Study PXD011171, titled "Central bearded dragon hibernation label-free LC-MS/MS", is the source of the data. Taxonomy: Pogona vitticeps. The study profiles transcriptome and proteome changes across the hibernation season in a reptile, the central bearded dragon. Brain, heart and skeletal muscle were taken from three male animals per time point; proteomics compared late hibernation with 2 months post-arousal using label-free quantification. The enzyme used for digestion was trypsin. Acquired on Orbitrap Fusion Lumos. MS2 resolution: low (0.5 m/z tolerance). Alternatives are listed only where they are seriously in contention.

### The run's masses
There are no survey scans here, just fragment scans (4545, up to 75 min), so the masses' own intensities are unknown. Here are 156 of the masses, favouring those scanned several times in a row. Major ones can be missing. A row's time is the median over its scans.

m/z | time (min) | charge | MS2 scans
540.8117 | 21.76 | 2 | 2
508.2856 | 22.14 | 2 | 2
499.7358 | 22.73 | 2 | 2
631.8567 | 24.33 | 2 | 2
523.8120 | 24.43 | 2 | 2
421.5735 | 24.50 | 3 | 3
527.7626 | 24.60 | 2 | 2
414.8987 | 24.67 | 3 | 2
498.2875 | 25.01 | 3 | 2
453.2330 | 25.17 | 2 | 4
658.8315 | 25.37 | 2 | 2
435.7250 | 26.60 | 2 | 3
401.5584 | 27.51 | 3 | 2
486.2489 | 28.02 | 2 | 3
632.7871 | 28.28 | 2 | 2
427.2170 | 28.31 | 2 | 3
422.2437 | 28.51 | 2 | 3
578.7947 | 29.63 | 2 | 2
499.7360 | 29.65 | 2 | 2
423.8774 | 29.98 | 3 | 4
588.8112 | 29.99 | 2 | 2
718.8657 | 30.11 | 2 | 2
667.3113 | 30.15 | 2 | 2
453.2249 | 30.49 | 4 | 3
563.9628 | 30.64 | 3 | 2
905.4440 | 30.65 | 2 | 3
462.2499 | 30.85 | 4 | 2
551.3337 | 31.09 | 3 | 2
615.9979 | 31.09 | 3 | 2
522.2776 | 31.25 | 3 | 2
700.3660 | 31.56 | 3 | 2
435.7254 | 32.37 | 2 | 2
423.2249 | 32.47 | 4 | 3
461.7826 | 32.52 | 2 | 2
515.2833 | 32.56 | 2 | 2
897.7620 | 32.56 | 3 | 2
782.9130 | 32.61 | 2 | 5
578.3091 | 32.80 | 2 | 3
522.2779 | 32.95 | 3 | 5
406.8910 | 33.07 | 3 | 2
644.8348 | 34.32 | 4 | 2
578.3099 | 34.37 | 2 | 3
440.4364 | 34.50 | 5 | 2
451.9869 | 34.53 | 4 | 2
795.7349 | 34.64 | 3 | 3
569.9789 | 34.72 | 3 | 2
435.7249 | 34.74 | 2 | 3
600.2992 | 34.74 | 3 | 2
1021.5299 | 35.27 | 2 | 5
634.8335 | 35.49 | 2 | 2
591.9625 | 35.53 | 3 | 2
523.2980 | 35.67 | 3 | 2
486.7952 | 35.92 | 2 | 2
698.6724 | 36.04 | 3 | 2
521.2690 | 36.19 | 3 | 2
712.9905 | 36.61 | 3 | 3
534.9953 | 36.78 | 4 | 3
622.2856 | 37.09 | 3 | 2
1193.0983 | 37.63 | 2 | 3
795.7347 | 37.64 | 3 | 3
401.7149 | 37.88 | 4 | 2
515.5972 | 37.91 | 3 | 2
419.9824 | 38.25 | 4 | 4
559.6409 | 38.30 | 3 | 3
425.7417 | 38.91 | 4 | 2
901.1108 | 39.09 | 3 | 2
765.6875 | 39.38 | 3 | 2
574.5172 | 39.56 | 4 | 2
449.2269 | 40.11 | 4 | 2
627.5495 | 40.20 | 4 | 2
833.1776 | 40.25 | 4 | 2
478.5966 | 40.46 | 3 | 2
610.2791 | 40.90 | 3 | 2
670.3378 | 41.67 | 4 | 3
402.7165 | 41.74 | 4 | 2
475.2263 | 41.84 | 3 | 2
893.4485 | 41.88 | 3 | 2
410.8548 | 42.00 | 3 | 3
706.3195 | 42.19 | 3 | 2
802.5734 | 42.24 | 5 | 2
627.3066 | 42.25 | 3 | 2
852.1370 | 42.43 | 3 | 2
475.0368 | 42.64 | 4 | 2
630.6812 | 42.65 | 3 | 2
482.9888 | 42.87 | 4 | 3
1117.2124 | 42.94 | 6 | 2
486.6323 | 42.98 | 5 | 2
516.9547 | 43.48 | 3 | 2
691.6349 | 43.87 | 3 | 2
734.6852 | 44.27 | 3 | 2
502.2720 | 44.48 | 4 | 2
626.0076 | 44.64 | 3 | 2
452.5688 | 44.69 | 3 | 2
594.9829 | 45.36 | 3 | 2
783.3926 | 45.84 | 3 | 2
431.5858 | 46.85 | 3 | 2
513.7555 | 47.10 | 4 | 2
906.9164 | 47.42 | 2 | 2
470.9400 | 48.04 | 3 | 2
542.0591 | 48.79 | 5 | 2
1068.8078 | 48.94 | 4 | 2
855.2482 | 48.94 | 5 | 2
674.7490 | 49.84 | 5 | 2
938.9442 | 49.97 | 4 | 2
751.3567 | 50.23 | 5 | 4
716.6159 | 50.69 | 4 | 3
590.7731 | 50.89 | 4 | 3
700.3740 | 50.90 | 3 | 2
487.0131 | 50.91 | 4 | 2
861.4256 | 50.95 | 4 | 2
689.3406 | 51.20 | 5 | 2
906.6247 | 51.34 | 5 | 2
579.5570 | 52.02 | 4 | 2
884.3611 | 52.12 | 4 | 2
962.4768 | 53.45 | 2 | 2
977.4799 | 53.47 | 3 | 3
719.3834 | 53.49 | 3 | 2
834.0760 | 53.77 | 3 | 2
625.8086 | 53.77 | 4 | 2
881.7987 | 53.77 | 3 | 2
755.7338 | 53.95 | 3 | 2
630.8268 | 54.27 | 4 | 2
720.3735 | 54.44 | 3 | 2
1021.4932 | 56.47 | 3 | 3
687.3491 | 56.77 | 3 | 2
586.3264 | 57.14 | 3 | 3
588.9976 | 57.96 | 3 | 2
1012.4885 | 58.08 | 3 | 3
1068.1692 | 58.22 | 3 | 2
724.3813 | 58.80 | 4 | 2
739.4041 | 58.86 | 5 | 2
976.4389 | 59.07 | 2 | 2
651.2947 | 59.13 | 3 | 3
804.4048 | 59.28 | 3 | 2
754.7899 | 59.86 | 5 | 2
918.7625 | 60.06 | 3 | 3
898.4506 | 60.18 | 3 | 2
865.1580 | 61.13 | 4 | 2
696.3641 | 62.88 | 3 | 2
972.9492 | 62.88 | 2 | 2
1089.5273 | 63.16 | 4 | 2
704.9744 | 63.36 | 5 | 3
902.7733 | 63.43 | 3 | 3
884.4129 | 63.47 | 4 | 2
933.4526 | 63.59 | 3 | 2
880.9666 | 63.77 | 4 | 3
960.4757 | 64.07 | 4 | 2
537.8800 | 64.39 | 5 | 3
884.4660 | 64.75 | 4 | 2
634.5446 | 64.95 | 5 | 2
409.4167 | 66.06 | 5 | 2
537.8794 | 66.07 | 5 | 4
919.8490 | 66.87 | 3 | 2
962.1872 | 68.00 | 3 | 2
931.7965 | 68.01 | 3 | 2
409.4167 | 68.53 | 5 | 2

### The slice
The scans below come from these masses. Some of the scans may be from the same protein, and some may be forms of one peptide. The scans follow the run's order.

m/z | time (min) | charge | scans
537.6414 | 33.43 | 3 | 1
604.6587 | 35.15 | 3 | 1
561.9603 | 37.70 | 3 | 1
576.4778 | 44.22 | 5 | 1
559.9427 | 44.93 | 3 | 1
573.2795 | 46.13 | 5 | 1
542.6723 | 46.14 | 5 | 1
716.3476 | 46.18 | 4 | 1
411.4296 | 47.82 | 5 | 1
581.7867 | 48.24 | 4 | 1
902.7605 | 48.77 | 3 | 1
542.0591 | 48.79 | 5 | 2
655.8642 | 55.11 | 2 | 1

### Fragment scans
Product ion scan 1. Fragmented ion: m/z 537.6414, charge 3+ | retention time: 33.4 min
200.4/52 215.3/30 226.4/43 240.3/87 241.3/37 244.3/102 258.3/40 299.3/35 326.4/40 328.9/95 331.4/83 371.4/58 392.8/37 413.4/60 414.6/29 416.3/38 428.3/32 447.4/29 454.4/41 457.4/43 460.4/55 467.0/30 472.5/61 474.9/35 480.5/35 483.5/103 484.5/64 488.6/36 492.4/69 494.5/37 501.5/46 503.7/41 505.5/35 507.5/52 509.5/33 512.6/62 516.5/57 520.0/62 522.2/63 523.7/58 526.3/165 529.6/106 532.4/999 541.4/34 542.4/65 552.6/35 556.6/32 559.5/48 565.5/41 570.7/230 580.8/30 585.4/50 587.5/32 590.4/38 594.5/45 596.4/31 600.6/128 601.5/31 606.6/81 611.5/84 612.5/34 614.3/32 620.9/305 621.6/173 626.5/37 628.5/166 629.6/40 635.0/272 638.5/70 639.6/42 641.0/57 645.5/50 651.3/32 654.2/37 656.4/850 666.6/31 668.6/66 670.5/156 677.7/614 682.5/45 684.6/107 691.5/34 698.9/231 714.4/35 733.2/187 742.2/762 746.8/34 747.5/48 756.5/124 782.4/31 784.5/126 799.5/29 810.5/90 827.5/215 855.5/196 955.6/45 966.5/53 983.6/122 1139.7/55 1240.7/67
Fragment matches: 244.3 = y2 | 331.4 = y3 | 559.5 = y5 | 656.4 = y6 | 784.5 = y7 | 392.8 = y7 2+ | 855.5 = y8 | 428.3 = y8 2+ | 983.6 = y9 | 492.4 = y9 2+ | 1139.7 = y11 | 570.7 = y11 2+ | 1240.7 = y12 | 620.9 = y12 2+ | 677.7 = y13 2+ | 742.2 = y14 2+ | 258.3 = b2 | 371.4 = b3 | 628.5 = b6 | 756.5 = b7 | 827.5 = b8 | 955.6 = b9 | 641.0 = b12 2+ | 684.6 = b13 2+ | 810.5 = b8-NH3 | 328.9 = y6 2+ or y9 3+ | 733.2 = b14 2+ or y14-H2O 2+ | 629.6 = b6 M+1
Interpretation: KEITGVQAKPVESPK (0.99)
From: Paralemmin-1 (PALM, A0A6J0SK35)

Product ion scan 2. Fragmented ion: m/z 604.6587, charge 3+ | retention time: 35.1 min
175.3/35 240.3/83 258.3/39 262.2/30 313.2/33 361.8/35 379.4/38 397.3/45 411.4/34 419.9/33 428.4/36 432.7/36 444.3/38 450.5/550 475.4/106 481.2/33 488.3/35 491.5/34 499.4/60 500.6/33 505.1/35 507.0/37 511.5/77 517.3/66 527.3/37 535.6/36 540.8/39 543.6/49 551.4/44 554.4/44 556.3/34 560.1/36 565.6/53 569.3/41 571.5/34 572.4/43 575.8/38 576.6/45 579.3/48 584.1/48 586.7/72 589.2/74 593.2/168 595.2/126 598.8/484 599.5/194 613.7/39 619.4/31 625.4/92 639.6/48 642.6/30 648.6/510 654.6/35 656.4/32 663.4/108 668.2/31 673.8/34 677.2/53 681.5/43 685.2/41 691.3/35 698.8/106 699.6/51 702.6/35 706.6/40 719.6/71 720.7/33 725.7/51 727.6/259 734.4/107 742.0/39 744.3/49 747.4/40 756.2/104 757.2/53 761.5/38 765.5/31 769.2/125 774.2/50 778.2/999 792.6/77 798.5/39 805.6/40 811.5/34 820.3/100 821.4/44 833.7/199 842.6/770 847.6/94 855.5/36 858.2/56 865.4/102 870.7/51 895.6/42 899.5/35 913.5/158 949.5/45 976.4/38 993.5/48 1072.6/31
Fragment matches: 175.3 = y1 | 444.3 = y4 | 899.5 = y8 | 450.5 = y8 2+ | 648.6 = y12 2+ | 698.8 = y13 2+ | 727.6 = y14 2+ | 778.2 = y15 2+ | 842.6 = y16 2+ | 517.3 = b5 | 913.5 = b9 | 833.7 = y16-H2O 2+ | 240.3 = b2-H2O | 769.2 = b15 2+ or y15-H2O 2+ | 598.8 = precursor-H2O 3+
Interpretation: KETGTPLADTPTRPATR (0.99)
From: Dihydropyrimidinase-related protein 5 isoform X1 (DPYSL5, A0ABM5F8S4)

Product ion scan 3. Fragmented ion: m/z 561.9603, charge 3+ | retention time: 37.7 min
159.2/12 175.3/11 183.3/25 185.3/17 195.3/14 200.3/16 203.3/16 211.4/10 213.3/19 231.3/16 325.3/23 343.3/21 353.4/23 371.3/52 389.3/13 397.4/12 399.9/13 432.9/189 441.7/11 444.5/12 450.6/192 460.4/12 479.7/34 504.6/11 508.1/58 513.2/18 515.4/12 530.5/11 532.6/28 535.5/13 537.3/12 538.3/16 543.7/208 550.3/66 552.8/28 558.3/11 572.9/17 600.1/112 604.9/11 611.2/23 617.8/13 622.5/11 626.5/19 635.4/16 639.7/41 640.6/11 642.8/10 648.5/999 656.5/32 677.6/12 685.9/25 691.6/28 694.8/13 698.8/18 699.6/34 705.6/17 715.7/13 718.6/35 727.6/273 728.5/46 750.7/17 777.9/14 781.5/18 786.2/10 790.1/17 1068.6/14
Compared with scan 2, the neutral mass is about 128.10 Da lighter. Recurring here: scan 2's y8 2+, y12 2+ and y14 2+.
Fragment matches: 450.6 = y8 2+ | 508.1 = y9 2+ | 543.7 = y10 2+ | 648.5 = y12 2+ | 432.9 = y12 3+ | 727.6 = y14 2+ | 718.6 = y14-H2O 2+ | 600.1 = y11 2+ or y5
Interpretation: ETGTPLADTPTRPATR (0.99)
From: Dihydropyrimidinase-related protein 5 isoform X1 (DPYSL5, A0ABM5F8S4)

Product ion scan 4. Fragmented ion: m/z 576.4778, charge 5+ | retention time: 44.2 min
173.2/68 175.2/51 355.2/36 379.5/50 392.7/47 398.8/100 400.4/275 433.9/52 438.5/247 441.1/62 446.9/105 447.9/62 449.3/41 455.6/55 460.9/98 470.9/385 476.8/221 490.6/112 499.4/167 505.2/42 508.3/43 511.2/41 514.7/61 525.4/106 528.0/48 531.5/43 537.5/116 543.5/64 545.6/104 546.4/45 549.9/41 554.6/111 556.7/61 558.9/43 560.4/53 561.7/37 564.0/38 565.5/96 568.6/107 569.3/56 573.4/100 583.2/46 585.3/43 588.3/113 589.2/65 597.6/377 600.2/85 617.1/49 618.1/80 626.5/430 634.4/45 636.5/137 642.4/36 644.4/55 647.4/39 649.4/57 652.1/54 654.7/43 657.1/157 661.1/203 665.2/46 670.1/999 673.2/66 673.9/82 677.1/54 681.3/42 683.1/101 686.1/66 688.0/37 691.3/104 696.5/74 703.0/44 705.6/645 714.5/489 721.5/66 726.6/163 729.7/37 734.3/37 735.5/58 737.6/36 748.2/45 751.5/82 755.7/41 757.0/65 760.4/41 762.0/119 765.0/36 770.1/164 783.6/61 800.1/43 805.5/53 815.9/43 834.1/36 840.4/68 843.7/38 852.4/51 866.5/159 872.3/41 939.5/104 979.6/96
Fragment matches: 175.2 = y1 | 400.4 = y3 | 499.4 = y4 | 636.5 = y5 | 751.5 = y6 | 866.5 = y7 | 979.6 = y8 | 490.6 = y8 2+ | 554.6 = y9 2+ | 626.5 = y11 2+ | 670.1 = y12 2+ | 726.6 = y13 2+ | 770.1 = y14 2+ | 460.9 = b8 2+ | 525.4 = b9 2+ | 597.6 = b11 2+ | 714.5 = b13 2+ | 476.8 = b13 3+ | 705.6 = b13-H2O 2+
Interpretation: HGGM(ox)RDLHESGFSLSGSQIDDHVPKR (0.98)
From: Dihydropyrimidinase-related protein 5 isoform X1 (DPYSL5, A0ABM5F8S4)

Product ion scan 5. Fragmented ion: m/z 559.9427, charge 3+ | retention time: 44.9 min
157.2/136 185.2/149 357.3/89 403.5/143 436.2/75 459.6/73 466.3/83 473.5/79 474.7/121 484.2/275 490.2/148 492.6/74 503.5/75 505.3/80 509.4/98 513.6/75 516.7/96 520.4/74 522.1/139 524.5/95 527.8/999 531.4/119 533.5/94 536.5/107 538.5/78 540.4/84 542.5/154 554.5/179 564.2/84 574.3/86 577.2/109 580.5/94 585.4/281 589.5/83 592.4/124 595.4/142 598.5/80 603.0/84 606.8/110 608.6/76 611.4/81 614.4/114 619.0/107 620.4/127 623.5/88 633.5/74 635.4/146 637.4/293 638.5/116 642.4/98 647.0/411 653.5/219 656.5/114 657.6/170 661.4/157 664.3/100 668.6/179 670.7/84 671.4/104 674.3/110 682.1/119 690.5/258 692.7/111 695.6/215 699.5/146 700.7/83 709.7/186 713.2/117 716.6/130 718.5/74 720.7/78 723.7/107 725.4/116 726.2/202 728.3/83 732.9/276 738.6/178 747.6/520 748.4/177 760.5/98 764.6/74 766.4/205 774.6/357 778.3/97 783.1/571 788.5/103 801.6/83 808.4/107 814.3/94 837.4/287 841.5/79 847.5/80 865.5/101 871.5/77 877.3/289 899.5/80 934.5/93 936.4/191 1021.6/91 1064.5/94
Fragment matches: 466.3 = y4 | 580.5 = y6 | 637.4 = y7 | 837.4 = y9 | 936.4 = y10 | 1064.5 = y11 | 647.0 = y13 2+ | 690.5 = y14 2+ | 747.6 = y15 2+ | 783.1 = y16 2+ | 185.2 = b2 | 614.4 = b6 | 841.5 = b8 | 606.8 = b13 2+ | 635.4 = b14 2+ | 505.3 = y5-H2O | 725.4 = b7-NH3 | 157.2 = a2 | 766.4 = y8 or b16 2+ | 638.5 = y7 M+1
Interpretation: IANSPMKVAEGGGGMMK (0.99)
From: Paralemmin-1 (PALM, A0A6J0SK35)

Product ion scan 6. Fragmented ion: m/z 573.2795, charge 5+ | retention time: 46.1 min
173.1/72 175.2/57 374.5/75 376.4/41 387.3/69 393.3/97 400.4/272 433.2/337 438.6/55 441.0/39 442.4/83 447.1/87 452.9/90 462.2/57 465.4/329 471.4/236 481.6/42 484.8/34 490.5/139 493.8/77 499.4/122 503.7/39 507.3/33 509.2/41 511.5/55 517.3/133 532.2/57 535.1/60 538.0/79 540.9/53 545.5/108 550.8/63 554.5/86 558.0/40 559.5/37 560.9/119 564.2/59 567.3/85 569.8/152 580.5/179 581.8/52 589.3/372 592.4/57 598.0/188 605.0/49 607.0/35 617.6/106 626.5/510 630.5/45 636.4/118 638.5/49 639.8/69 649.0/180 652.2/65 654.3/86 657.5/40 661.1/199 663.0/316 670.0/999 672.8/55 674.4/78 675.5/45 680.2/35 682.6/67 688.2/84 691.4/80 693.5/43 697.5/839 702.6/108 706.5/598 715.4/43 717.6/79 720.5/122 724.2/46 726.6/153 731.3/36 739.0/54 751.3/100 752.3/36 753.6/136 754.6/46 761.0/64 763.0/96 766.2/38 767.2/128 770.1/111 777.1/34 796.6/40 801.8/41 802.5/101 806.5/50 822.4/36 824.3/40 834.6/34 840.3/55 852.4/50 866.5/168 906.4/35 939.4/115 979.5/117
Relative to scan 4, this peptide measures about 15.99 Da lighter. The peaks in common include scan 4's y7, y8, y8 2+, y9 2+, y11 2+, y12 2+, y13 2+ and y14 2+. Moved by the same mass, divided by the ion's charge: scan 4's b8 2+ to 452.9, b9 2+ to 517.3, b11 2+ to 589.3, b13 2+ to 706.5, b13 3+ to 471.4.
Fragment matches: 175.2 = y1 | 400.4 = y3 | 499.4 = y4 | 636.4 = y5 | 866.5 = y7 | 979.5 = y8 | 490.5 = y8 2+ | 554.5 = y9 2+ | 598.0 = y10 2+ | 626.5 = y11 2+ | 670.0 = y12 2+ | 726.6 = y13 2+ | 770.1 = y14 2+ | 654.3 = b6 | 452.9 = b8 2+ | 517.3 = b9 2+ | 560.9 = b10 2+ | 589.3 = b11 2+ | 663.0 = b12 2+ | 706.5 = b13 2+ | 471.4 = b13 3+ | 763.0 = b14 2+ | 697.5 = b13-H2O 2+ | 569.8 = precursor-H2O 5+
Interpretation: HGGMRDLHESGFSLSGSQIDDHVPKR (0.99)
From: Dihydropyrimidinase-related protein 5 isoform X1 (DPYSL5, A0ABM5F8S4)

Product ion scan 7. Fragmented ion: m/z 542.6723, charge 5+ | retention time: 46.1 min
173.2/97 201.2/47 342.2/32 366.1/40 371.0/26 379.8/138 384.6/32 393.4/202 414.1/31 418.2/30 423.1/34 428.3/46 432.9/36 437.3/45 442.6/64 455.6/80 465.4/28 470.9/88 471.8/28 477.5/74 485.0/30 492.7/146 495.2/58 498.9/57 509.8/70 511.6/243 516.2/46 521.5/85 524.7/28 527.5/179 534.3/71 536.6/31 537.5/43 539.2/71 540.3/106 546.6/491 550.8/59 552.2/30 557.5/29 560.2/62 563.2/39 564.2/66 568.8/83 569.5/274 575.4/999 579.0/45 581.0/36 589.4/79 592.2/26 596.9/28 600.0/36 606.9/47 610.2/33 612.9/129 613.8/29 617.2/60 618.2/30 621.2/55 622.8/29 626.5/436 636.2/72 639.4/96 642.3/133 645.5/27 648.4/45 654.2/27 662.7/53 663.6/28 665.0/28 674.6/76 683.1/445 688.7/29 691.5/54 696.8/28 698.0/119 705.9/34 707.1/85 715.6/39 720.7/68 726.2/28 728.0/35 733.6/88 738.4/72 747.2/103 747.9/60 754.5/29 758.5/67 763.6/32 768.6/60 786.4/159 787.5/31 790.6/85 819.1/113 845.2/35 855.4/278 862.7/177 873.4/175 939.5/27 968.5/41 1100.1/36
Fragment matches: 393.4 = y7 2+ | 511.6 = y9 2+ | 568.8 = y10 2+ | 626.5 = y11 2+ | 683.1 = y12 2+ | 455.6 = y12 3+ | 747.2 = y13 2+ | 790.6 = y14 2+ | 527.5 = y14 3+ | 819.1 = y15 2+ | 546.6 = y15 3+ | 862.7 = y16 2+ | 575.4 = y16 3+ | 366.1 = b3 | 495.2 = b4 | 639.4 = b6 | 786.4 = b7 | 873.4 = b8 | 855.4 = b8-H2O | 642.3 = y18 3+ or b18 3+
Interpretation: DLHESGFSLSGSQIDDHVPKRASAR (0.99)
From: Dihydropyrimidinase-related protein 5 isoform X1 (DPYSL5, A0ABM5F8S4)

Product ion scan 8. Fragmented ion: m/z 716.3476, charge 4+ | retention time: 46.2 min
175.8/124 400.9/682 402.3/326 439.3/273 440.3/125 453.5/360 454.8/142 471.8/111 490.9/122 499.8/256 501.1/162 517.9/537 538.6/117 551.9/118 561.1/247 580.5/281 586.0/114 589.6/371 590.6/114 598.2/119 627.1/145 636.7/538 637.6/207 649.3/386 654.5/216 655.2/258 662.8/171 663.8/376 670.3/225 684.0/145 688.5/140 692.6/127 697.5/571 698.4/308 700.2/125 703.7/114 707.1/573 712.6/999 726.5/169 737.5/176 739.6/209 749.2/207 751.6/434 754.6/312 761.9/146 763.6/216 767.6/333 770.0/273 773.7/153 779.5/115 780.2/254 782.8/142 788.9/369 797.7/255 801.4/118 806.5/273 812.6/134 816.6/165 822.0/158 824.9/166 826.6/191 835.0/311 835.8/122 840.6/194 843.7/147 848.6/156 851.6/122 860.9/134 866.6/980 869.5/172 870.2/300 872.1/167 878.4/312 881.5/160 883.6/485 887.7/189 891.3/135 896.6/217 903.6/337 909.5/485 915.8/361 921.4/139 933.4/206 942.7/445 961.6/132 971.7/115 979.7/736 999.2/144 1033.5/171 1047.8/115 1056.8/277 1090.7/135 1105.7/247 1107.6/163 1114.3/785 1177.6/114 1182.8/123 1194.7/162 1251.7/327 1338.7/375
The same neutral mass as scan 6, in a different charge state and at about the same time. Shared peaks include that scan's b10 2+, b11 2+, y5, y7, y8, y10 2+, y13 2+ and y14 2+.
Fragment matches: 636.7 = y5 | 751.6 = y6 | 866.6 = y7 | 979.7 = y8 | 1107.6 = y9 | 1194.7 = y10 | 598.2 = y10 2+ | 1251.7 = y11 | 1338.7 = y12 | 726.5 = y13 2+ | 770.0 = y14 2+ | 843.7 = y15 2+ | 872.1 = y16 2+ | 915.8 = y17 2+ | 909.5 = y25 3+ | 654.5 = b6 | 767.6 = b7 | 1033.5 = b9 | 561.1 = b10 2+ | 1177.6 = b11 | 589.6 = b11 2+ | 806.5 = b15 2+ | 835.0 = b16 2+ | 878.4 = b17 2+ | 942.7 = b18 2+ | 999.2 = b19 2+ | 1056.8 = b20 2+ | 1114.3 = b21 2+ | 1182.8 = b22 2+ | 788.9 = b22 3+ | 1090.7 = y9-NH3 | 797.7 = b15-H2O 2+ | 637.6 = y5 M+1
Interpretation: HGGMRDLHESGFSLSGSQIDDHVPKR (0.99)
From: Dihydropyrimidinase-related protein 5 isoform X1 (DPYSL5, A0ABM5F8S4)

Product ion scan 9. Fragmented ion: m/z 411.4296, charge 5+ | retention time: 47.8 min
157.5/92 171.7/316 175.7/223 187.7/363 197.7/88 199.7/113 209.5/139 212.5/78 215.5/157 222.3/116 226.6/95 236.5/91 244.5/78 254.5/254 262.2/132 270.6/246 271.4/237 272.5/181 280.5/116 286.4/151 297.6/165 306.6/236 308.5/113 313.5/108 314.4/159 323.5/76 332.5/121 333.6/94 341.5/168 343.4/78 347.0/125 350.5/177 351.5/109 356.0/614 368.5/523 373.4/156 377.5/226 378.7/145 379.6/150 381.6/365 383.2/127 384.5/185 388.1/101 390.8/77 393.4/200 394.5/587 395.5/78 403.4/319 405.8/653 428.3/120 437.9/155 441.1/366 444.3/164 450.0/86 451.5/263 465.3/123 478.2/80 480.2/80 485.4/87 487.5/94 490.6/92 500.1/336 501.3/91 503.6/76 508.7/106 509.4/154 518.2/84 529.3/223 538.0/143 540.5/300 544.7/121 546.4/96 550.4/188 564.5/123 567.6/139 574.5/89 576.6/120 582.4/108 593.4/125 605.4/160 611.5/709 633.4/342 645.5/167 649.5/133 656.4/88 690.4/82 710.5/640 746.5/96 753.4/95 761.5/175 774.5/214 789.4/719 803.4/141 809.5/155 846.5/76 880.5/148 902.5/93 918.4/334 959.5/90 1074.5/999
Fragment matches: 403.4 = y4 | 540.5 = y5 | 611.5 = y6 | 710.5 = y7 | 356.0 = y7 2+ | 809.5 = y8 | 880.5 = y9 | 441.1 = y9 2+ | 490.6 = y10 2+ | 576.6 = y12 2+ | 428.3 = b4 | 529.3 = b5 | 789.4 = b7 | 902.5 = b8 | 959.5 = b9 | 480.2 = b9 2+ | 1074.5 = b10 | 538.0 = b10 2+ | 593.4 = y6-H2O | 761.5 = a7 | 633.4 = y13 2+ or y18 3+
Interpretation: GVDRTPYLGDVAVVAHAGKK (0.99)
From: Dihydropyrimidinase-related protein 5 isoform X1 (DPYSL5, A0ABM5F8S4)

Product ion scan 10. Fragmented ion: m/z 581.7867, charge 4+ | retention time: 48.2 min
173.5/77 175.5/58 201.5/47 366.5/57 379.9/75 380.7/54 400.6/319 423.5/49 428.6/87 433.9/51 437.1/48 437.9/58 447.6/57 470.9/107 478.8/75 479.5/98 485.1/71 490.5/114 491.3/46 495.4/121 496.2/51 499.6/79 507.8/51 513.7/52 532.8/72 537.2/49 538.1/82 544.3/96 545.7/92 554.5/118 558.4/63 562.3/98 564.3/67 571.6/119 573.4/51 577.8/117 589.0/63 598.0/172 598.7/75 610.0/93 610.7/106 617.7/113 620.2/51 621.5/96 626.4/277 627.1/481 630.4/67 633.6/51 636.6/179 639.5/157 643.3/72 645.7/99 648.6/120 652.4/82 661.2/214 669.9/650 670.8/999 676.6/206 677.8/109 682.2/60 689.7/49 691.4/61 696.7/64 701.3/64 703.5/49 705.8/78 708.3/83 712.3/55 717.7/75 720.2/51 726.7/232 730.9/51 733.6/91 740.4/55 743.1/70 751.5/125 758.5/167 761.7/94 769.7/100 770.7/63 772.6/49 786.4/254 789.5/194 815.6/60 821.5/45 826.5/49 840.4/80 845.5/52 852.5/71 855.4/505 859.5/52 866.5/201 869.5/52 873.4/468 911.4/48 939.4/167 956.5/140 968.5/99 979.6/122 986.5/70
Compared with scan 7, the neutral mass is about 385.21 Da lighter. Recurring here: that scan's b4, b6, b7 and b8. Shifted by that mass, divided by the ion's charge: scan 7's y12 2+ to 490.5 (y8 2+ here), y14 2+ to 598.0 (y10 2+ here), y15 2+ to 626.4 (y11 2+ here), y16 2+ to 669.9 (y12 2+ here).
Fragment matches: 400.6 = y3 | 636.6 = y5 | 751.5 = y6 | 866.5 = y7 | 979.6 = y8 | 490.5 = y8 2+ | 598.0 = y10 2+ | 626.4 = y11 2+ | 669.9 = y12 2+ | 726.7 = y13 2+ | 495.4 = b4 | 639.5 = b6 | 786.4 = b7 | 873.4 = b8 | 986.5 = b9 | 564.3 = b5-H2O | 855.4 = b8-H2O | 968.5 = b9-H2O | 758.5 = a7 | 577.8 = precursor-H2O 4+ | 496.2 = b4 M+1
Interpretation: DLHESGFSLSGSQIDDHVPKR (0.99)
From: Dihydropyrimidinase-related protein 5 isoform X1 (DPYSL5, A0ABM5F8S4)

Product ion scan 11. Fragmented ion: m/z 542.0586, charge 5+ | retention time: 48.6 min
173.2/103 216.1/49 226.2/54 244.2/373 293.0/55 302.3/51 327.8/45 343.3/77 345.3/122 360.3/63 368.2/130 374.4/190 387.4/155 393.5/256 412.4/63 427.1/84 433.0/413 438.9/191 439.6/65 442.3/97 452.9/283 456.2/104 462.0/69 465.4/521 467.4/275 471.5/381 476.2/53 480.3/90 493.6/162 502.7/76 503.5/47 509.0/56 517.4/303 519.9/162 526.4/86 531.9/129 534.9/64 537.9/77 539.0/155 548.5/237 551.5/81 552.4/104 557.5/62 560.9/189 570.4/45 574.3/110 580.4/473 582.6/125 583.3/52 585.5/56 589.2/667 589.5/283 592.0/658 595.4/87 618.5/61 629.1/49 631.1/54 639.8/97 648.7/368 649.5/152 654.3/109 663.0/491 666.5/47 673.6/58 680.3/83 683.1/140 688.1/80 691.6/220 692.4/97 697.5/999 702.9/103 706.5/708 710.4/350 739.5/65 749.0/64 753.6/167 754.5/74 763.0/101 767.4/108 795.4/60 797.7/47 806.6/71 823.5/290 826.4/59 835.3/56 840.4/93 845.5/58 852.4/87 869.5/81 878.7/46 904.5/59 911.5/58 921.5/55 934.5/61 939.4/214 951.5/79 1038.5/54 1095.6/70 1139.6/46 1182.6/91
Relative to scan 6, the neutral mass is about 156.10 Da lighter. Recurring here: that scan's b8 2+, b9 2+, b10 2+, b11 2+, b12 2+, b13 2+, b13 3+ and b14 2+. Moved by the same mass: scan 6's y3 to 244.2 (y2 here), y4 to 343.3 (y3 here), y5 to 480.3 (y4 here), y7 to 710.4 (y6 here), y8 to 823.5 (y7 here).
Fragment matches: 244.2 = y2 | 343.3 = y3 | 480.3 = y4 | 595.4 = y5 | 710.4 = y6 | 823.5 = y7 | 412.4 = y7 2+ | 951.5 = y8 | 1038.5 = y9 | 519.9 = y9 2+ | 1095.6 = y10 | 548.5 = y10 2+ | 1182.6 = y11 | 592.0 = y11 2+ | 648.7 = y12 2+ | 433.0 = y12 3+ | 654.3 = b6 | 327.8 = b6 2+ | 767.4 = b7 | 904.5 = b8 | 452.9 = b8 2+ | 517.4 = b9 2+ | 560.9 = b10 2+ | 589.2 = b11 2+ | 663.0 = b12 2+ | 442.3 = b12 3+ | 706.5 = b13 2+ | 471.5 = b13 3+ | 763.0 = b14 2+ | 878.7 = b17 2+ | 226.2 = y2-H2O | 697.5 = b13-H2O 2+ | 869.5 = b17-H2O 2+
Interpretation: HGGMRDLHESGFSLSGSQIDDHVPK (0.99)
From: Dihydropyrimidinase-related protein 5 isoform X1 (DPYSL5, A0ABM5F8S4)

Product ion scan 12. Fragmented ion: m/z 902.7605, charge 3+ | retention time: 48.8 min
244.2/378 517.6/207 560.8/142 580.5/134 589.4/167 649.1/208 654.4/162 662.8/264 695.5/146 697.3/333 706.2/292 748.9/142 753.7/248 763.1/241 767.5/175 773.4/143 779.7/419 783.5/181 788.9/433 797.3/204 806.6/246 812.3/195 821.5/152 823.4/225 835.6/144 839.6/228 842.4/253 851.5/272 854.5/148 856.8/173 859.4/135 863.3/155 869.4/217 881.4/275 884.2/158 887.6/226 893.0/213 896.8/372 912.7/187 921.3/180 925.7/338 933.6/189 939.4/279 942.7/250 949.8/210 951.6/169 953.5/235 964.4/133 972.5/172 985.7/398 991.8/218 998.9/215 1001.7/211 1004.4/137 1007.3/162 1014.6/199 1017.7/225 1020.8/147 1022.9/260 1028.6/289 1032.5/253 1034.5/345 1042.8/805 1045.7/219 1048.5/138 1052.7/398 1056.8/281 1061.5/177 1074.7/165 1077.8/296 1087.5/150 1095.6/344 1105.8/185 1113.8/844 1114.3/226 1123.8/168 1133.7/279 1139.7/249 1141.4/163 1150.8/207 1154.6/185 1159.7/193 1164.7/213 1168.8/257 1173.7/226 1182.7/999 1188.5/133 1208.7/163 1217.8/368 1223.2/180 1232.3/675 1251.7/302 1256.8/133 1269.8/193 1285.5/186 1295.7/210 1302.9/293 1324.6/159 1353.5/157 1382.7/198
Same neutral mass as scan 11, in a different charge state and at about the same time. Recurring here: that scan's b7, b10 2+, b11 2+, b14 2+, y2, y7, y8 and y10.
Fragment matches: 244.2 = y2 | 823.4 = y7 | 951.6 = y8 | 1095.6 = y10 | 1295.7 = y12 | 1382.7 = y13 | 1256.8 = y23 2+ | 1285.5 = y24 2+ | 654.4 = b6 | 767.5 = b7 | 560.8 = b10 2+ | 589.4 = b11 2+ | 1324.6 = b12 | 763.1 = b14 2+ | 806.6 = b15 2+ | 942.7 = b18 2+ | 998.9 = b19 2+ | 1056.8 = b20 2+ | 1113.8 = b21 2+ | 788.9 = b22 3+ | 1232.3 = b23 2+ | 933.6 = b18-H2O 2+ or y8-H2O | 1182.7 = y11 or b22 2+ | 896.8 = precursor-H2O 3+
Interpretation: HGGMRDLHESGFSLSGSQIDDHVPK (0.99)
From: Dihydropyrimidinase-related protein 5 isoform X1 (DPYSL5, A0ABM5F8S4)

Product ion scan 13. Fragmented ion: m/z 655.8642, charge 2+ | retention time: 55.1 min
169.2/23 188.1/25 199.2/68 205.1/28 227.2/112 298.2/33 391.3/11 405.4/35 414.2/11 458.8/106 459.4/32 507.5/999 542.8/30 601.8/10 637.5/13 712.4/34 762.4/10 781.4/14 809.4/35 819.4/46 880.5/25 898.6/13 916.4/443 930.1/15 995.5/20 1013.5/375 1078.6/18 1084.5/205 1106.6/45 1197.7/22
Fragment matches: 205.1 = y1 | 819.4 = y8 | 916.4 = y9 | 458.8 = y9 2+ | 1013.5 = y10 | 507.5 = y10 2+ | 1084.5 = y11 | 542.8 = y11 2+ | 1197.7 = y12 | 227.2 = b2 | 298.2 = b3 | 1106.6 = b12 | 188.1 = y1-NH3 | 995.5 = y10-H2O | 199.2 = a2
Interpretation: ILAPPGGRSSGIW (0.99)
From: Dihydropyrimidinase-related protein 5 isoform X1 (DPYSL5, A0ABM5F8S4)

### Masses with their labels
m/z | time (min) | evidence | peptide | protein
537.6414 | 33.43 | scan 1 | KEITGVQAKPVESPK | PALM
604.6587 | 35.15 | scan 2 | KETGTPLADTPTRPATR | DPYSL5
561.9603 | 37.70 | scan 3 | ETGTPLADTPTRPATR | DPYSL5
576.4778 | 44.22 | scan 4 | HGGM(ox)RDLHESGFSLSGSQIDDHVPKR | DPYSL5
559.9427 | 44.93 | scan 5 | IANSPMKVAEGGGGMMK | PALM
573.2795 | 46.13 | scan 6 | HGGMRDLHESGFSLSGSQIDDHVPKR | DPYSL5
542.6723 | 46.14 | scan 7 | DLHESGFSLSGSQIDDHVPKRASAR | DPYSL5
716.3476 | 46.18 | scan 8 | HGGMRDLHESGFSLSGSQIDDHVPKR | DPYSL5
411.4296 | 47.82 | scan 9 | GVDRTPYLGDVAVVAHAGKK | DPYSL5
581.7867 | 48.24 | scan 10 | DLHESGFSLSGSQIDDHVPKR | DPYSL5
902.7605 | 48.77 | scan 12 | HGGMRDLHESGFSLSGSQIDDHVPK | DPYSL5
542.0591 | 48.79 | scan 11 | HGGMRDLHESGFSLSGSQIDDHVPK | DPYSL5
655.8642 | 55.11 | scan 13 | ILAPPGGRSSGIW | DPYSL5

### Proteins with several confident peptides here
- Scans 1 and 5: 2 peptides of Paralemmin-1 (PALM, A0A6J0SK35). These scans cover residues 140-156 and 264-278 of its 395 residues.
- Scans 2, 3, 4, 6, 7, 8, 9, 10, 11, 12 and 13: 8 peptides of Dihydropyrimidinase-related protein 5 isoform X1 (DPYSL5, A0ABM5F8S4). These scans cover residues 490-568 of its 568 residues.